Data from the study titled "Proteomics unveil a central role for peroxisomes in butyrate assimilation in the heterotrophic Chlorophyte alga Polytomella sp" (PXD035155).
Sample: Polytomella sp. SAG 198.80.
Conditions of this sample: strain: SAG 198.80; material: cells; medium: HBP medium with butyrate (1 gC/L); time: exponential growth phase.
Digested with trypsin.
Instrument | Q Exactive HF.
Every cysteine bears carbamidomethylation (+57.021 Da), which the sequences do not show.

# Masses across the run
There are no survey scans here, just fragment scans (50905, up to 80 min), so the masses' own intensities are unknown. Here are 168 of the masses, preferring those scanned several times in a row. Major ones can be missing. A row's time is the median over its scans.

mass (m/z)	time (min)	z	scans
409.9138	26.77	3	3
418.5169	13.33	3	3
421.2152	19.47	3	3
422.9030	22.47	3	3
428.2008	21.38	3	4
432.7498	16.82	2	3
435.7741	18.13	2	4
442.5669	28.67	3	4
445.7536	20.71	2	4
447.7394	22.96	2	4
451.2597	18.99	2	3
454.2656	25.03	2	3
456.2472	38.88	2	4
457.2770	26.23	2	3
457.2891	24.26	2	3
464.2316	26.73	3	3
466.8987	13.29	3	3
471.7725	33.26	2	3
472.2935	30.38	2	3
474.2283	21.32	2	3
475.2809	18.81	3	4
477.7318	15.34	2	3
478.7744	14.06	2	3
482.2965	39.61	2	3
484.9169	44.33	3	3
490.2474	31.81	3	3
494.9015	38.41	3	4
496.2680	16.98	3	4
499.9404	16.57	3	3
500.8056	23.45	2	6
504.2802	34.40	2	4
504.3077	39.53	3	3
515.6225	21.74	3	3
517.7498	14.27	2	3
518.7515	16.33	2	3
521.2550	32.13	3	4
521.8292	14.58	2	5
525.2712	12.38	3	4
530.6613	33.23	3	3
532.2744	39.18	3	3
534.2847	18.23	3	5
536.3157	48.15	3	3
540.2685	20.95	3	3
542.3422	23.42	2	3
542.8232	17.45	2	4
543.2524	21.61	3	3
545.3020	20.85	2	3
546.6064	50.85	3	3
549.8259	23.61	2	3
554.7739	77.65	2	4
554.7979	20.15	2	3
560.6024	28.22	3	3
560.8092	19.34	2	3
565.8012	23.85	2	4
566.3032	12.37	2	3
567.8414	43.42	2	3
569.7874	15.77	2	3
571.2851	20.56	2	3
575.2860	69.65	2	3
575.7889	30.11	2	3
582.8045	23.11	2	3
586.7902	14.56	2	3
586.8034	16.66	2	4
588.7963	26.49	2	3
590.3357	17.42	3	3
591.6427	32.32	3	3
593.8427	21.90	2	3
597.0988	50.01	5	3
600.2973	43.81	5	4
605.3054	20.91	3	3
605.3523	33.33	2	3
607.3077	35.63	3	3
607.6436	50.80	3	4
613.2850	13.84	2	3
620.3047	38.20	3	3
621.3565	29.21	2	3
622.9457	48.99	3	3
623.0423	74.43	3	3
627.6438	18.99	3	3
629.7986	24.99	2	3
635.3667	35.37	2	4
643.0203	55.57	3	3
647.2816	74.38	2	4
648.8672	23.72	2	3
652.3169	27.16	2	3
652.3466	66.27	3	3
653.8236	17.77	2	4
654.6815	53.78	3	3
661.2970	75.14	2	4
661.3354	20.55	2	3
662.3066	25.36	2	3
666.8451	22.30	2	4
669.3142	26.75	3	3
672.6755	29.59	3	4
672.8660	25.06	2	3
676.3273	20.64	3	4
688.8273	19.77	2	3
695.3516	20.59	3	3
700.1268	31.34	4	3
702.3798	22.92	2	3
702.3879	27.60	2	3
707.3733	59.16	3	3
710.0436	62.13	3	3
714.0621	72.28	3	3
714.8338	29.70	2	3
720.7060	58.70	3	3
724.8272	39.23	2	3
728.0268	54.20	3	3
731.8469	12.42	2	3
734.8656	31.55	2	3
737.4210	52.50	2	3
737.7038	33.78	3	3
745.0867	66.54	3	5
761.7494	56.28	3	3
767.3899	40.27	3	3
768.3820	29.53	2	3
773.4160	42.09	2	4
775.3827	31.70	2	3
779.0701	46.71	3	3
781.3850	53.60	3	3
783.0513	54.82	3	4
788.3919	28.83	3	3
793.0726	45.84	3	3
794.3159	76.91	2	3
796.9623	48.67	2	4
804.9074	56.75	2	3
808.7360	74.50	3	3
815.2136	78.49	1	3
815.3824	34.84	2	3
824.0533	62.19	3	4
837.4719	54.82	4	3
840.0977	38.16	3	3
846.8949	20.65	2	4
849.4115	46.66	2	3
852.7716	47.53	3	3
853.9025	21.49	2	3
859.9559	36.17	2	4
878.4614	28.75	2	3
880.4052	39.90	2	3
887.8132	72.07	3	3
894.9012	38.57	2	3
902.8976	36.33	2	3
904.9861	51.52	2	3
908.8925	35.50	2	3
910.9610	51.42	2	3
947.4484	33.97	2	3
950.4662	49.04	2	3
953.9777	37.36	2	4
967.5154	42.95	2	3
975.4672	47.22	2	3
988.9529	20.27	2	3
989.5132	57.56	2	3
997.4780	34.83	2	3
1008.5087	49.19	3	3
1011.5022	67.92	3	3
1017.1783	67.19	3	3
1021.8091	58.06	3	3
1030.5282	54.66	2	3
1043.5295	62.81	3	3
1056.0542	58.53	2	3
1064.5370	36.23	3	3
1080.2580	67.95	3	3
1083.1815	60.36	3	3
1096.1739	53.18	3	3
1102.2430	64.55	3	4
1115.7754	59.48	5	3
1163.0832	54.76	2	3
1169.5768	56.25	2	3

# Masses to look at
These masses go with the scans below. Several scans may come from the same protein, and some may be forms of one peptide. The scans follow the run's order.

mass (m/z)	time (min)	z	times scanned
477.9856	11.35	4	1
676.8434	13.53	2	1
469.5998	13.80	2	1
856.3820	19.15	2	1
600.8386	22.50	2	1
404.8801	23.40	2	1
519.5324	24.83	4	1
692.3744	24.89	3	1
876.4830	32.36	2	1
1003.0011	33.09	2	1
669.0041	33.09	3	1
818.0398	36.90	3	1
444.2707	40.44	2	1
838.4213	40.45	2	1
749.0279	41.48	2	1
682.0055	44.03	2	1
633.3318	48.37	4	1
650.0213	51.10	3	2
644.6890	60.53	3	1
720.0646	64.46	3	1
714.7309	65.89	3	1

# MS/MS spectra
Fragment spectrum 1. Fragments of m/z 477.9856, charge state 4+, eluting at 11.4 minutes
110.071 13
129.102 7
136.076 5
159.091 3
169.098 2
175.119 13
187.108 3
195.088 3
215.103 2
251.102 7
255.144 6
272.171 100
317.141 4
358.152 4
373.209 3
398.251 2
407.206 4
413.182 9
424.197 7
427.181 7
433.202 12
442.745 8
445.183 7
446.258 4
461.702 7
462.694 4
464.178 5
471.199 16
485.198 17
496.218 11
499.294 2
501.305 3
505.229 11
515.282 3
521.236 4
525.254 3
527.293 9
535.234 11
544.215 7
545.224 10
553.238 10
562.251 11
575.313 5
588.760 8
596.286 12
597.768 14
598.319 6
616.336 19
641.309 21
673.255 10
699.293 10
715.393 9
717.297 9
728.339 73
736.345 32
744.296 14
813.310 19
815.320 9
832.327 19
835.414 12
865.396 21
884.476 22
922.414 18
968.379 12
Interpretation: TKLESGVANSGHSYAMTR (high, 99%)
Protein: Peptidase M16C associated domain-containing protein (PPAR00522_LOCUS9137, A0A7S0UV25, Polytomella parva)
Ion assignments:
728.339	y6
865.396	y7
641.309	y5
616.336	b6
922.414	y8
597.768	y11++
110.071	imm. H
175.119	y1
433.202	y7++
496.218	y9-H2O++
505.229	y9++
562.251	y10++
715.393	b7
588.760	y11-H2O++
424.197	y7-H2O++
445.183	internal-GHSY
598.319	b6-H2O
136.076	imm. Y
407.206	y3

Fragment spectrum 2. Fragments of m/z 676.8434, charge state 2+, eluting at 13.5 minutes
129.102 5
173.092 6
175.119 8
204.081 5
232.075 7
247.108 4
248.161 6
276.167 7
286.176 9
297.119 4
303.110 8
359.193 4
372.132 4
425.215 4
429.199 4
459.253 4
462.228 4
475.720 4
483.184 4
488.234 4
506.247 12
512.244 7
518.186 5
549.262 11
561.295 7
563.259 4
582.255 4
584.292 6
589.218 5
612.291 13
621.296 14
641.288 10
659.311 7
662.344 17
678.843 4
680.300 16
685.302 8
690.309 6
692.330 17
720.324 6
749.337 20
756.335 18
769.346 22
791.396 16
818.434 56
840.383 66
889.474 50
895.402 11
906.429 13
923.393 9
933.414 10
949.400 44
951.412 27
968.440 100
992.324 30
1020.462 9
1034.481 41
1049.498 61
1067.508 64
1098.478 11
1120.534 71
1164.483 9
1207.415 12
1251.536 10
Interpretation: TALVQAQESYSR (high, 99%)
Protein: Intraflagellar transport protein 57 homolog (PPAR00522_LOCUS5696, A0A7S0UQQ2, Polytomella parva)
Ion assignments:
968.440	y8
840.383	y7
1067.508	y9
1049.498	y9-H2O
951.412	y8-NH3
769.346	y6
641.288	y5
286.176	b3
175.119	y1
512.244	y4
173.092	b2
425.215	y3
475.720	y8-H2O++

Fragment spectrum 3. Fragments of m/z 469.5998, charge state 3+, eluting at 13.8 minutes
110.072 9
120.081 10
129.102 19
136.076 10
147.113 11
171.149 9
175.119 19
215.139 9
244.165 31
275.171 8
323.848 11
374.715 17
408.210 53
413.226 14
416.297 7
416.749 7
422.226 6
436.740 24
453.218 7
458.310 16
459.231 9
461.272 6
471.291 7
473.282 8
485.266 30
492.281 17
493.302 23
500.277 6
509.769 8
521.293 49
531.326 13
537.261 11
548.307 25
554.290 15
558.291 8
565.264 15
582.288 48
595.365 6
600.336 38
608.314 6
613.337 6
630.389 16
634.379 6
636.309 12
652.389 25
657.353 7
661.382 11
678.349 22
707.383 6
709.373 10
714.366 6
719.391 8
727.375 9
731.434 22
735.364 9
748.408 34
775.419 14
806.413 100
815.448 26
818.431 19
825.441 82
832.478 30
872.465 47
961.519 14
Interpretation: KSHAPLNGTVVQR (fairly high, 90%)
Protein: Uncharacterized protein (PPAR00522_LOCUS14497, A0A7S0V4I0, Polytomella parva)
Ion assignments:
521.293	b5
748.408	b7
175.119	y1
492.281	y9++
374.715	b7++
110.072	imm. H
634.379	b6

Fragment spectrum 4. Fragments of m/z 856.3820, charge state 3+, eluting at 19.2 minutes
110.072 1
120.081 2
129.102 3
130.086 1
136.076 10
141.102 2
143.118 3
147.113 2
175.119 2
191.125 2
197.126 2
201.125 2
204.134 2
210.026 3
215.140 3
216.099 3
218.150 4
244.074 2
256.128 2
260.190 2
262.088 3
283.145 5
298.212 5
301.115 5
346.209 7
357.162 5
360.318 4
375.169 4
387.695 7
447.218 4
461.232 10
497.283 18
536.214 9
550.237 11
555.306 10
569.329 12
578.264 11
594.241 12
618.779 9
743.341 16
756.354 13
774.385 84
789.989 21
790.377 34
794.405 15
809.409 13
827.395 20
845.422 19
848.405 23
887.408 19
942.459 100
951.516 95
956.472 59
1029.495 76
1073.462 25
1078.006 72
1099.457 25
Interpretation: AVGDGDTGPNTGGM[+15.9949]GAYSPAPVMNDAK isolated at M+1 (fairly high, 90%)
Protein: phosphoribosylamine--glycine ligase (PPAR00522_LOCUS16415, A0A7S0VGP5, Polytomella parva)
Ion assignments:
942.459	y9
774.385	y7
1029.495	y10
1099.457	b13
827.395	y8-H2O
845.422	y8
578.264	y5
136.076	imm. Y
387.695	y7++
301.115	internal-NDA
447.218	y4
218.150	y2
129.102	y1-H2O
143.118	a2
262.088	internal-GGM[+15.9949]
216.099	internal-TGG
256.128	internal-TGP
147.113	y1
201.125	y2-NH3
130.086	y1-NH3

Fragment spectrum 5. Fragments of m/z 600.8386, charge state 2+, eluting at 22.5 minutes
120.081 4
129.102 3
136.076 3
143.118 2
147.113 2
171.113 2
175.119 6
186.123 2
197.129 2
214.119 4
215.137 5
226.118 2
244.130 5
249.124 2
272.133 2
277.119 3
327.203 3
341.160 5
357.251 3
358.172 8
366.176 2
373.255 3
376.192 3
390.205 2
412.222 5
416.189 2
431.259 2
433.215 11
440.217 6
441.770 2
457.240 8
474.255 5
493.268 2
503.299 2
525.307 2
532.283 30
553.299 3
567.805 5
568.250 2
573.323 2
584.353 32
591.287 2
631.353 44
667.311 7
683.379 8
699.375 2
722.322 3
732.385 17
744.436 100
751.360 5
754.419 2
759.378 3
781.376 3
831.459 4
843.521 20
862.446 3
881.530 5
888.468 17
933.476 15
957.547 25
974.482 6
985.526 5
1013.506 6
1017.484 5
Interpretation: SGVNVLVVGSGGR (high, 99%)
Protein: phosphoribosylamine--glycine ligase (PPAR00522_LOCUS16415, A0A7S0VGP5, Polytomella parva)
Ion assignments:
744.436	y8
631.353	y7
532.283	y6
957.547	y10
433.215	y5
358.172	b4
457.240	b5
440.217	b5-NH3
175.119	y1
244.130	b3
214.119	internal-VN
327.203	internal-NVL
376.192	y4
553.299	b6-NH3
226.118	b3-H2O
186.123	internal-VN-CO
416.189	y5-NH3
272.133	y3-NH3

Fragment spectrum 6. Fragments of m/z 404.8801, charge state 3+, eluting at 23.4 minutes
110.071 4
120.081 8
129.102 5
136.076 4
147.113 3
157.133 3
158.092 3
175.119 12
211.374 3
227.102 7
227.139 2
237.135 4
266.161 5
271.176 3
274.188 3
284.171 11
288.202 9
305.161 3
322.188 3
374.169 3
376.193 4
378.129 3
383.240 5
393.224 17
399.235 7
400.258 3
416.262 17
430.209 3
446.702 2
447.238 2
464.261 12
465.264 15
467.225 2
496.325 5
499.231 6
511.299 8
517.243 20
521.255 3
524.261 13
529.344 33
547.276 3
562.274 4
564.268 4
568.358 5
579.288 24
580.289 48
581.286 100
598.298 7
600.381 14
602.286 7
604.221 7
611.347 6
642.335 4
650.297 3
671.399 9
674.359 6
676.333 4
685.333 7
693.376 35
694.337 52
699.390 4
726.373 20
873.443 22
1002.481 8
Interpretation: IPEFN[+0.9840]DLVHK (fairly high, 90%)
Protein: Glutamate synthase (PPAR00522_LOCUS19646, A0A7S0VFS1, Polytomella parva)
Ion assignments:
873.443	y7
726.373	y6
284.171	y2
1002.481	y8
120.081	imm. F
602.286	b5
611.347	y5
266.161	y2-H2O
383.240	y3
496.325	y4
129.102	y1-H2O
110.071	imm. H
147.113	y1

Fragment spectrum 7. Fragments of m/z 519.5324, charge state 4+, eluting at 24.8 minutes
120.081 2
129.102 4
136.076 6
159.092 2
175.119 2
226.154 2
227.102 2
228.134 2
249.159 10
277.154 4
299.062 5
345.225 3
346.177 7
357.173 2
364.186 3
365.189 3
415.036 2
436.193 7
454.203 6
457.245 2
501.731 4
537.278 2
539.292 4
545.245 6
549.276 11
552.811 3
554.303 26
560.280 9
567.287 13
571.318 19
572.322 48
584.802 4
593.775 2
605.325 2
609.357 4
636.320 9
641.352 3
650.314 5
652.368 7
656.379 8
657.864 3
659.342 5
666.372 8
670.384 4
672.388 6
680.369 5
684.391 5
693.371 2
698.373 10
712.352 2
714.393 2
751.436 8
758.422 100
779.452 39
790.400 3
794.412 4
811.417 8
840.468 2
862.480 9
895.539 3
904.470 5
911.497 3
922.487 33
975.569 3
Interpretation: HGATSIINLELM[+15.9949]PKPPANR (high, 99%)
Protein: Glutamate synthase (PPAR00522_LOCUS19646, A0A7S0VFS1, Polytomella parva)
Ion assignments:
779.452	y7
554.303	y5
567.287	b6
549.276	b6-H2O
698.373	y12++
666.372	y12-CH4SO++
436.193	b5-H2O
454.203	b5
680.369	b7
584.802	y10++
539.292	a6
609.357	y11-CH4SO++
794.412	b8
552.811	y10-CH4SO++
641.352	y11++
975.569	y9-CH4SO
175.119	y1
228.134	y6+++
457.245	y4
537.278	y5-NH3

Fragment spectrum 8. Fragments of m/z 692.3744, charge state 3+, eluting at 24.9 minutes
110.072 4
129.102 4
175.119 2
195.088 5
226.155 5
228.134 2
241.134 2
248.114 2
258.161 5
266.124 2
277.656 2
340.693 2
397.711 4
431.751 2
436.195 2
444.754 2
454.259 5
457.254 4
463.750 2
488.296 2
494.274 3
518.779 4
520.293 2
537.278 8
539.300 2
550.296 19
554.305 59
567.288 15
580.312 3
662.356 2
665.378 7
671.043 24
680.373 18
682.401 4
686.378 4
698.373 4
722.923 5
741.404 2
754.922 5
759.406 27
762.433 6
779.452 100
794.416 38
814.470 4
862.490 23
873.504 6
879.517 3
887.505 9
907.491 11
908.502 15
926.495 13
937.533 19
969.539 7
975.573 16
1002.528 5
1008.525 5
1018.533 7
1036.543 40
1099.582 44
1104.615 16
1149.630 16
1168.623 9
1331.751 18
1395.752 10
Same neutral mass as scan 7, in a different charge state and at about the same time. Shared peaks include scan 7's b6, b7, b8, y1, y4, y5, y7 and y12++.
Interpretation: HGATSIINLELM[+15.9949]PKPPANR (high, 99%)
Protein: Glutamate synthase (PPAR00522_LOCUS19646, A0A7S0VFS1, Polytomella parva)
Ion assignments:
779.452	y7
554.305	y5
1036.543	b10
794.416	b8
671.043	prec-CH4SO+++
862.490	y8-CH4SO
937.533	y18-CH4SO++
1331.751	y12-CH4SO
680.373	b7
1149.630	b11
975.573	y9-CH4SO
1104.615	y10-CH4SO
567.288	b6
926.495	y8
907.491	b9
1395.752	y12
1168.623	y10
537.278	y5-NH3
969.539	y18++
1018.533	b10-H2O
665.378	y6-NH3
762.433	y7-NH3
454.259	b9++
754.922	y13++
722.923	y13-CH4SO++
226.155	internal-PK
195.088	b2
397.711	b8++
110.072	imm. H
698.373	y12++
686.378	prec-H2O+++
682.401	y6
457.254	y4
518.779	b10++
662.356	b7-H2O
277.656	y5++
520.293	y9++
431.751	y8-CH4SO++
228.134	internal-IN
175.119	y1
436.195	b5-H2O
248.114	b3-H2O
463.750	y8++
340.693	b7++
266.124	b3

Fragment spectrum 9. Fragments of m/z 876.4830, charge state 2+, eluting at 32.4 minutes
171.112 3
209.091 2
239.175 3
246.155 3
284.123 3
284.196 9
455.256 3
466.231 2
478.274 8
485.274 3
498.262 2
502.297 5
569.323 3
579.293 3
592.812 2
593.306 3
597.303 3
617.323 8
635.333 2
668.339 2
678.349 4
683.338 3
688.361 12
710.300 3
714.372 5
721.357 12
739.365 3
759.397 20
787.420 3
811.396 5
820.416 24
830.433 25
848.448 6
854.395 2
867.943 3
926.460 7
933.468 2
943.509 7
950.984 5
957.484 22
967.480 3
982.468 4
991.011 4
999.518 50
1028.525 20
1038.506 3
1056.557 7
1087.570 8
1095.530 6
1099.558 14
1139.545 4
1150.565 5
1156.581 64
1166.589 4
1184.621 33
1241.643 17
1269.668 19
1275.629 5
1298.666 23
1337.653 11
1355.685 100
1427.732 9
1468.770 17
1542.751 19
Interpretation: VAIIGGGPSGLAAADQLNK (high, 99%)
Protein: Glutamate synthase (PPAR00522_LOCUS19646, A0A7S0VFS1, Polytomella parva)
Ion assignments:
1355.685	y15
1184.621	y12
830.433	y8
1298.666	y14
759.397	y7
1468.770	y16
1241.643	y13
688.361	y6
284.196	b3
1087.570	y11
617.323	y5
943.509	y9
502.297	y4
678.349	y15++
171.112	b2
485.274	y4-NH3
592.812	y12++

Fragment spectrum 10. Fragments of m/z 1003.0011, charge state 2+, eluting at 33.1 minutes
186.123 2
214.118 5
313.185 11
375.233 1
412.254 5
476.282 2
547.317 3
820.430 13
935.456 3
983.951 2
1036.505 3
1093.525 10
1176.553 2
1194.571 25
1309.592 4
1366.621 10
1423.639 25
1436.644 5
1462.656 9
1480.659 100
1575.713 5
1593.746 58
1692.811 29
Interpretation: NVVVIGGGDTGTDCIATSLR (high, 99%)
Protein: Glutamate synthase (PPAR00522_LOCUS19646, A0A7S0VFS1, Polytomella parva)
Ion assignments:
1480.659	y15
1593.746	y16
1692.811	y17
1194.571	y11
1423.639	y14
820.430	y7
313.185	b3
1366.621	y13
1093.525	y10
1462.656	y15-H2O
412.254	b4
214.118	b2
1309.592	y12
935.456	y8
1036.505	y9
547.317	y5
186.123	a2
1176.553	y11-H2O
476.282	y4
375.233	y3

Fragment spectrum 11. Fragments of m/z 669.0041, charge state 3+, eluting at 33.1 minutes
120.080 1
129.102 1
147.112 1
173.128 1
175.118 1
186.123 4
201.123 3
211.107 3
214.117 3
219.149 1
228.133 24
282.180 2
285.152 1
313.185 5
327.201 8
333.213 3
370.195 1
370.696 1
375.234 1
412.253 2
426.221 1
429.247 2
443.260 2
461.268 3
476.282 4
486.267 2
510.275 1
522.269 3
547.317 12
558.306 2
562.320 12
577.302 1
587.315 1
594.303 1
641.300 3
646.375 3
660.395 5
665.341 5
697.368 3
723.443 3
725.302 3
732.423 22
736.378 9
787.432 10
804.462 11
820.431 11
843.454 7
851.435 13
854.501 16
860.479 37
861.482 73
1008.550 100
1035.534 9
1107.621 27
The same neutral mass as scan 10, at another charge and at about the same time. Shared peaks include that scan's b2, b3, b4, y3, y4, y5 and y7.
Interpretation: NVVVIGGGDTGTDCIATSLR (fairly high, 90%)
Protein: Glutamate synthase (PPAR00522_LOCUS19646, A0A7S0VFS1, Polytomella parva)
Ion assignments:
547.317	y5
820.431	y7
313.185	b3
660.395	y6
186.123	a2
476.282	y4
214.117	b2
412.253	b4
375.234	y3
175.118	y1

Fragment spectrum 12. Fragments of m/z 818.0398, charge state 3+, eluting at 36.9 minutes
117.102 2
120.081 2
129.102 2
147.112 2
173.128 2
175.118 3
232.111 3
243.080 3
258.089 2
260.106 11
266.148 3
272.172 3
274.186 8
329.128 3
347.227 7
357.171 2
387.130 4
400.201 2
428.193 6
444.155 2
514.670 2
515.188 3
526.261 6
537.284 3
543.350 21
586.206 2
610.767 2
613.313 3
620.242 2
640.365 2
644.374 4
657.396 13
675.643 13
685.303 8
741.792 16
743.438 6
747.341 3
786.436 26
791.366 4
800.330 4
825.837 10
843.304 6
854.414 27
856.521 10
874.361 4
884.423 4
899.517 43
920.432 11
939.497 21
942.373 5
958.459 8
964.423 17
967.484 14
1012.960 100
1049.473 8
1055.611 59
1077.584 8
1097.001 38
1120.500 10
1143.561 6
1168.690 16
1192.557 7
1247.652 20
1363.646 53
Interpretation: VCPAPCEGACCLGVIENPVSIK plus a sodium ion in place of a proton (+21.982 Da), site not determined (fairly high, 90%)
Protein: Glutamate synthase (PPAR00522_LOCUS19646, A0A7S0VFS1, Polytomella parva)
Ion assignments:
1012.960	y18++
1055.611	y10
899.517	y8
1097.001	y20++
786.436	y7
543.350	y5
964.423	y17++
1168.690	y11
657.396	y6
260.106	b2
347.227	y3
428.193	b4
884.423	y16++
266.148	internal-PAP
329.128	internal-CPA
232.111	a2
129.102	y1-H2O
258.089	internal-CP
640.365	y6-NH3
400.201	a4
147.112	y1

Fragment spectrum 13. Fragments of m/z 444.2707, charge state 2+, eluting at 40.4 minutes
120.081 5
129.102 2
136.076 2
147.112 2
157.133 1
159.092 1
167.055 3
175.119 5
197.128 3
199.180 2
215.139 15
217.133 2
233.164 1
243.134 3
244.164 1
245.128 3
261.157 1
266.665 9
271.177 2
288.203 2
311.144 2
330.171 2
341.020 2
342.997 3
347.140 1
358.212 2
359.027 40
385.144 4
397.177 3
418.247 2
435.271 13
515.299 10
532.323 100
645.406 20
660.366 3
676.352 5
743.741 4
Interpretation: EIILMLR (low, 45%); other (low, 55%)
Protein: Cilia- and flagella-associated protein 99 (PPAR00522_LOCUS14108, A0A7S0V777, Polytomella parva), if the peptide is right
Ion assignments:
532.323	y4
645.406	y5
215.139	a2
435.271	prec-H2O++
515.299	y4-NH3
266.665	y4++
175.119	y1
243.134	b2
271.177	y2-NH3
288.203	y2
358.212	internal-ILM

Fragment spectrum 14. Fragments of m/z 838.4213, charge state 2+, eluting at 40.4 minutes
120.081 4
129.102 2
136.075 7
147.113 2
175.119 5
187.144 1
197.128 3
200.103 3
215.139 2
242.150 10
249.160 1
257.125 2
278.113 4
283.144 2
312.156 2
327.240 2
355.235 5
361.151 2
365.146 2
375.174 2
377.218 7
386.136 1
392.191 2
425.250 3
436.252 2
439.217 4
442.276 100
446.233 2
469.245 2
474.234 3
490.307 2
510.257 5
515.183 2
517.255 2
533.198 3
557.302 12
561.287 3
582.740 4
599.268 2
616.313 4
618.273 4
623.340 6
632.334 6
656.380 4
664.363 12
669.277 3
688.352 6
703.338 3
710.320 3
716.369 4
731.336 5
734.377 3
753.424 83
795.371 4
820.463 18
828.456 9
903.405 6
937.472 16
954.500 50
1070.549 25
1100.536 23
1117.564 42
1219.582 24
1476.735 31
Interpretation: AQGYSVSFNVLAYEK (medium, 75%); other (very low, 25%)
Protein: Peptidase S59 domain-containing protein (PPAR00522_LOCUS20531, A0A7S0VQT5, Polytomella parva), if the peptide is right
Ion assignments:
1476.735	y13
1070.549	y9
136.075	imm. Y
623.340	y5
510.257	y4
120.081	imm. F
439.217	y3
200.103	b2
129.102	y1-H2O
257.125	b3
147.113	y1

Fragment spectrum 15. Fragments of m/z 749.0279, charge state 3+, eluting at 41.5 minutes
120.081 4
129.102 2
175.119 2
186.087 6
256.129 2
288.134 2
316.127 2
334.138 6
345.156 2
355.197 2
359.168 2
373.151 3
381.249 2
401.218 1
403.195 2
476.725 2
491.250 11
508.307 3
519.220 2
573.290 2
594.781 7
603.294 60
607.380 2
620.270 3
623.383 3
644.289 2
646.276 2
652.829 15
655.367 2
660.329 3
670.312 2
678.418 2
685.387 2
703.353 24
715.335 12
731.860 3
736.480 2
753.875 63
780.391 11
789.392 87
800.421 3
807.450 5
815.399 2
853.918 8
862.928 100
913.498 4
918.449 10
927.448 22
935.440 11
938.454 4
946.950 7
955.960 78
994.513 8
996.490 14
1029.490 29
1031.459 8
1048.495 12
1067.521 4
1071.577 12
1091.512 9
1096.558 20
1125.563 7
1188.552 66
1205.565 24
Interpretation: ANFGEFATTVPGVFAAGDCRR isolated at M+2 (high, 98%)
Protein: Glutamate synthase (PPAR00522_LOCUS19646, A0A7S0VFS1, Polytomella parva)
Ion assignments:
862.928	y16++
789.392	y15++
955.960	y18++
1188.552	y11-NH3
753.875	y14++
603.294	y11++
1029.490	y19++
703.353	y13++
927.448	y17++
652.829	y12++
491.250	y3
780.391	y15-H2O++
918.449	y17-H2O++
1091.512	y10-NH3
853.918	y16-H2O++
946.950	y18-H2O++
594.781	y11-NH3++
186.087	b2
334.138	internal-FGE
120.081	imm. F
373.151	b4-NH3
175.119	y1
355.197	internal-TVPG
519.220	b5
476.725	y8++
646.276	y5-NH3
316.127	b3-NH3
401.218	internal-PGVF

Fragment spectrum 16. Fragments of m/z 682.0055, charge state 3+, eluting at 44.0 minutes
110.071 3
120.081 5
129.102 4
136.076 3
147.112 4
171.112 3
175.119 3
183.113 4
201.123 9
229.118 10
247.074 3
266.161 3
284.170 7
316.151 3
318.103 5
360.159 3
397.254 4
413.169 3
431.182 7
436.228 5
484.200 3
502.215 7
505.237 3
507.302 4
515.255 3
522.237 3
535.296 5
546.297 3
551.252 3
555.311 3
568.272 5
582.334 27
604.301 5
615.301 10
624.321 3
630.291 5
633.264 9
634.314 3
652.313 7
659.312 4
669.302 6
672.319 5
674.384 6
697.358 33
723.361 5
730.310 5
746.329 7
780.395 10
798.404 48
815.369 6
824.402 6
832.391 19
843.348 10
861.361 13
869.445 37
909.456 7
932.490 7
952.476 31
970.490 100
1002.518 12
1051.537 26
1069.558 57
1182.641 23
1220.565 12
Interpretation: LDSDLADMLVTATN[+0.9840]GQLHK isolated at M+1 (fairly high, 90%)
Protein: phosphoribosylamine--glycine ligase (PPAR00522_LOCUS16415, A0A7S0VGP5, Polytomella parva)
Ion assignments:
970.490	y9
1069.558	y10
798.404	y7
869.445	y8
697.358	y6
952.476	y9-H2O
582.334	y5
1051.537	y10-H2O
1182.641	y11
861.361	b8
843.348	b8-H2O
615.301	b6
780.395	y7-H2O
229.118	b2
201.123	a2
431.182	b4
284.170	y2
436.228	internal-GQLH
129.102	y1-H2O
507.302	y4-H2O
397.254	y3
147.112	y1
266.161	y2-H2O
360.159	internal-DML
413.169	b4-H2O
316.151	b3
110.071	imm. H
247.074	internal-DM

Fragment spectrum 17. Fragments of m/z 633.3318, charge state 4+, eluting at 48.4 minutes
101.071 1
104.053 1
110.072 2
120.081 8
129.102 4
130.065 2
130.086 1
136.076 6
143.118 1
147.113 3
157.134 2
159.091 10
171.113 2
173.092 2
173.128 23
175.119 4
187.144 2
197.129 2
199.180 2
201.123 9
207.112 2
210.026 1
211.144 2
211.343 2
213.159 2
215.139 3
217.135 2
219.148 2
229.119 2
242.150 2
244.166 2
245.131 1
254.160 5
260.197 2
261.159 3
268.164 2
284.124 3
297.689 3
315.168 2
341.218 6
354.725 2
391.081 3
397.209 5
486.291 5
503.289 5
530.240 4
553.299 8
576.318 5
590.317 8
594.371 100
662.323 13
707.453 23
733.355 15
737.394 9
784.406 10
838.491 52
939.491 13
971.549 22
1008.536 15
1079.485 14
Interpretation: SIEATIIDKAYDEGWMIPRPPK (fairly high, 90%)
Protein: Glutamate synthase (PPAR00522_LOCUS19646, A0A7S0VFS1, Polytomella parva)
Ion assignments:
594.371	y5
838.491	y7
707.453	y6
173.128	a2
971.549	b9
159.091	imm. W
201.123	b2
136.076	imm. Y
341.218	y3
254.160	internal-PR
129.102	y1-H2O
297.689	y5++
147.113	y1
215.139	internal-TI
211.144	internal-IP
197.129	internal-TI-H2O
315.168	internal-DKA
244.166	y2
187.144	internal-TI-CO
217.135	internal-MI-CO
173.092	internal-AT
171.113	y3++
229.119	internal-ID
245.131	internal-MI
130.086	y1-NH3
104.053	imm. M

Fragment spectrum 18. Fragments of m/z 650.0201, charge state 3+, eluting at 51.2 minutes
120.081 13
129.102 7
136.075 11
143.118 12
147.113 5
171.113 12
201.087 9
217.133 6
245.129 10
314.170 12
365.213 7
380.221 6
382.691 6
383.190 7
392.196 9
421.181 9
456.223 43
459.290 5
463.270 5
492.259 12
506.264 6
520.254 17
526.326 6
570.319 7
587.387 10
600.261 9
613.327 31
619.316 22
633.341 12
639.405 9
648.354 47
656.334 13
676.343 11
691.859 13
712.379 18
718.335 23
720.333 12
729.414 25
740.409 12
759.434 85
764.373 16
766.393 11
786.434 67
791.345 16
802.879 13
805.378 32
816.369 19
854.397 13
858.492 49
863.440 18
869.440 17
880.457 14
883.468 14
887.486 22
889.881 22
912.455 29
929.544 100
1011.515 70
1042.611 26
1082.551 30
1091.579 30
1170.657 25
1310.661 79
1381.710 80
Interpretation: AELVLLAM[+15.9949]GFTGPEATLAK (high, 99%)
Protein: Glutamate synthase (PPAR00522_LOCUS19646, A0A7S0VFS1, Polytomella parva)
Ion assignments:
786.434	y8
1091.579	y11
729.414	y7
887.486	y9
712.379	y7-NH3
120.081	imm. F
314.170	b3
201.087	b2
639.405	b6
365.213	y7++
129.102	y1-H2O
526.326	b5
147.113	y1

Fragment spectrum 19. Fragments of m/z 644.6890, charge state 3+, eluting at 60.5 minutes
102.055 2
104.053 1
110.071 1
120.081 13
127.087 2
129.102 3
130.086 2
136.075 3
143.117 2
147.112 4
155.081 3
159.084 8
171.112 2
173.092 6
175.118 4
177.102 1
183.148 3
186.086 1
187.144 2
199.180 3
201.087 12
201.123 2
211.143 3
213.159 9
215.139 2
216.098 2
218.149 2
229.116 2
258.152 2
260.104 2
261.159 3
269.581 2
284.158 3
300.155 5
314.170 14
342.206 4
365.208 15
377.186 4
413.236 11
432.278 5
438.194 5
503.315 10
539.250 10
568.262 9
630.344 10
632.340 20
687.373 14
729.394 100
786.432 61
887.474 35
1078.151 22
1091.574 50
Compared with scan 18, the neutral mass is about 15.99 Da lighter. Recurring here: that scan's b2, b3, y1, y7++, y8, y9 and y11.
Interpretation: AELVLLAMGFTGPEATLAK (high, 99%)
Protein: Glutamate synthase (PPAR00522_LOCUS19646, A0A7S0VFS1, Polytomella parva)
Ion assignments:
786.432	y8
1091.574	y11
887.474	y9
365.208	y7++
314.170	b3
120.081	imm. F
201.087	b2
413.236	b4
503.315	y5
213.159	internal-LV
173.092	a2
432.278	y4
147.112	y1
129.102	y1-H2O
155.081	internal-GP
130.086	y1-NH3
260.104	internal-AMG
215.139	internal-TL
201.123	y2-NH3
102.055	imm. E
127.087	internal-GP-CO
187.144	internal-TL-CO
218.149	y2
104.053	imm. M

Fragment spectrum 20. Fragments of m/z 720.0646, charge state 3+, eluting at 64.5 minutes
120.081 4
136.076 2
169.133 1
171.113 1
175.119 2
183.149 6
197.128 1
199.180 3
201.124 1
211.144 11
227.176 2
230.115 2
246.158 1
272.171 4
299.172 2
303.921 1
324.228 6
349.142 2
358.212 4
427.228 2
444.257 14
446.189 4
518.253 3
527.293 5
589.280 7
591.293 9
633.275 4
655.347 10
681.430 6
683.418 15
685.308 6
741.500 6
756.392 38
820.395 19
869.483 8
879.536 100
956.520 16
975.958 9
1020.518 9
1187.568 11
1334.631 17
Interpretation: LLPLLPLFCASLTQM[+15.9949]PTAR (fairly high, 90%)
Protein: Peptidase M16C associated domain-containing protein (PPAR00522_LOCUS9137, A0A7S0UV25, Polytomella parva)
Ion assignments:
820.395	y7
956.520	y9-CH4SO
444.257	y4
1020.518	y9
591.293	y5
869.483	y8-CH4SO
324.228	b3
527.293	y5-CH4SO
120.081	imm. F
199.180	a2
427.228	y4-NH3
175.119	y1
227.176	b2
246.158	y2

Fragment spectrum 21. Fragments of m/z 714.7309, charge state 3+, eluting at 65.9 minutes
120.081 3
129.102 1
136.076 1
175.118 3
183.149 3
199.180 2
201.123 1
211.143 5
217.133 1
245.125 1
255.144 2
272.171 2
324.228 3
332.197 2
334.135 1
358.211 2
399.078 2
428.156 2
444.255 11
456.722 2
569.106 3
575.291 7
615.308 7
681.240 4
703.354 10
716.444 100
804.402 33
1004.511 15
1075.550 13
Relative to scan 20, the neutral mass is about 16.00 Da lighter. Shared peaks include scan 20's b3, y1 and y4. Shifted by that mass: that scan's y5 to 575.291, y7 to 804.402, y9 to 1004.511.
Interpretation: LLPLLPLFCASLTQMPTAR (fairly high, 90%)
Protein: Peptidase M16C associated domain-containing protein (PPAR00522_LOCUS9137, A0A7S0UV25, Polytomella parva)
Ion assignments:
804.402	y7
1004.511	y9
1075.550	y10
444.255	y4
703.354	y6
575.291	y5
211.143	internal-LP
324.228	b3
183.149	internal-LP-CO
120.081	imm. F
175.118	y1
199.180	a2
358.211	internal-PLF
201.123	internal-SL

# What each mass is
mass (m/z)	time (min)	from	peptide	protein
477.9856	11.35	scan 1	TKLESGVANSGHSYAMTR	Peptidase M16C associated domain-containing protein (A0A7S0UV25)
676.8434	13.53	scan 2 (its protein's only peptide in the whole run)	TALVQAQESYSR	Intraflagellar transport protein 57 homolog (A0A7S0UQQ2) (rests on one peptide)
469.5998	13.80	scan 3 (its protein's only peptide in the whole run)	KSHAPLNGTVVQR	Uncharacterized protein (A0A7S0V4I0) (rests on one peptide)
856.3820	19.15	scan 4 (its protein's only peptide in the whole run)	AVGDGDTGPNTGGM[+15.9949]GAYSPAPVMNDAK isolated at M+1	phosphoribosylamine--glycine ligase (A0A7S0VGP5) (rests on one peptide)
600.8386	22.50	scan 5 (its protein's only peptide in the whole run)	SGVNVLVVGSGGR	phosphoribosylamine--glycine ligase (A0A7S0VGP5) (rests on one peptide)
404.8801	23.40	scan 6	IPEFN[+0.9840]DLVHK	Glutamate synthase (A0A7S0VFS1)
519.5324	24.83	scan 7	HGATSIINLELM[+15.9949]PKPPANR	Glutamate synthase (A0A7S0VFS1)
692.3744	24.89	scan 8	HGATSIINLELM[+15.9949]PKPPANR	Glutamate synthase (A0A7S0VFS1)
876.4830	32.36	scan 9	VAIIGGGPSGLAAADQLNK	Glutamate synthase (A0A7S0VFS1)
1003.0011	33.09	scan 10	NVVVIGGGDTGTDCIATSLR	Glutamate synthase (A0A7S0VFS1)
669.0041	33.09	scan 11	NVVVIGGGDTGTDCIATSLR	Glutamate synthase (A0A7S0VFS1)
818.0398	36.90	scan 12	VCPAPCEGACCLGVIENPVSIK + a sodium ion in place of a proton (+21.982 Da) (site open)	Glutamate synthase (A0A7S0VFS1)
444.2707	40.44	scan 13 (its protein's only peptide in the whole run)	EIILMLR (only a guess)	Cilia- and flagella-associated protein 99 (A0A7S0V777), if the peptide is right (rests on one peptide)
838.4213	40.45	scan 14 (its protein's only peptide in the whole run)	AQGYSVSFNVLAYEK (uncertain)	Peptidase S59 domain-containing protein (A0A7S0VQT5), if the peptide is right (rests on one peptide)
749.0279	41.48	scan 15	ANFGEFATTVPGVFAAGDCRR isolated at M+2	Glutamate synthase (A0A7S0VFS1)
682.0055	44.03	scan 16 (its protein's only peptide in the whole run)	LDSDLADMLVTATN[+0.9840]GQLHK isolated at M+1	phosphoribosylamine--glycine ligase (A0A7S0VGP5) (rests on one peptide)
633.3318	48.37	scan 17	SIEATIIDKAYDEGWMIPRPPK	Glutamate synthase (A0A7S0VFS1)
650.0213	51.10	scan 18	AELVLLAM[+15.9949]GFTGPEATLAK	Glutamate synthase (A0A7S0VFS1)
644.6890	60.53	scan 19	AELVLLAMGFTGPEATLAK	Glutamate synthase (A0A7S0VFS1)
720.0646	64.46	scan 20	LLPLLPLFCASLTQM[+15.9949]PTAR	Peptidase M16C associated domain-containing protein (A0A7S0UV25)
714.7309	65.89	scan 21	LLPLLPLFCASLTQMPTAR	Peptidase M16C associated domain-containing protein (A0A7S0UV25)

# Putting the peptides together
- Scans 1, 20 and 21: 2 peptides of Peptidase M16C associated domain-containing protein (PPAR00522_LOCUS9137, A0A7S0UV25, Polytomella parva). These scans cover residues 84-102 and 181-198 of its 265 residues.
- Scans 4, 5 and 16: 3 peptides of phosphoribosylamine--glycine ligase (PPAR00522_LOCUS16415, A0A7S0VGP5, Polytomella parva). These scans cover residues 40-52, 258-284 and 344-362 of its 470 residues.
- Scans 6, 7, 8, 9, 10, 11, 12, 15, 17, 18 and 19: 8 peptides of Glutamate synthase (PPAR00522_LOCUS19646, A0A7S0VFS1, Polytomella parva). These scans cover residues 106-115, 138-181, 188-206, 328-366, 447-465 and 479-499 of its 538 residues.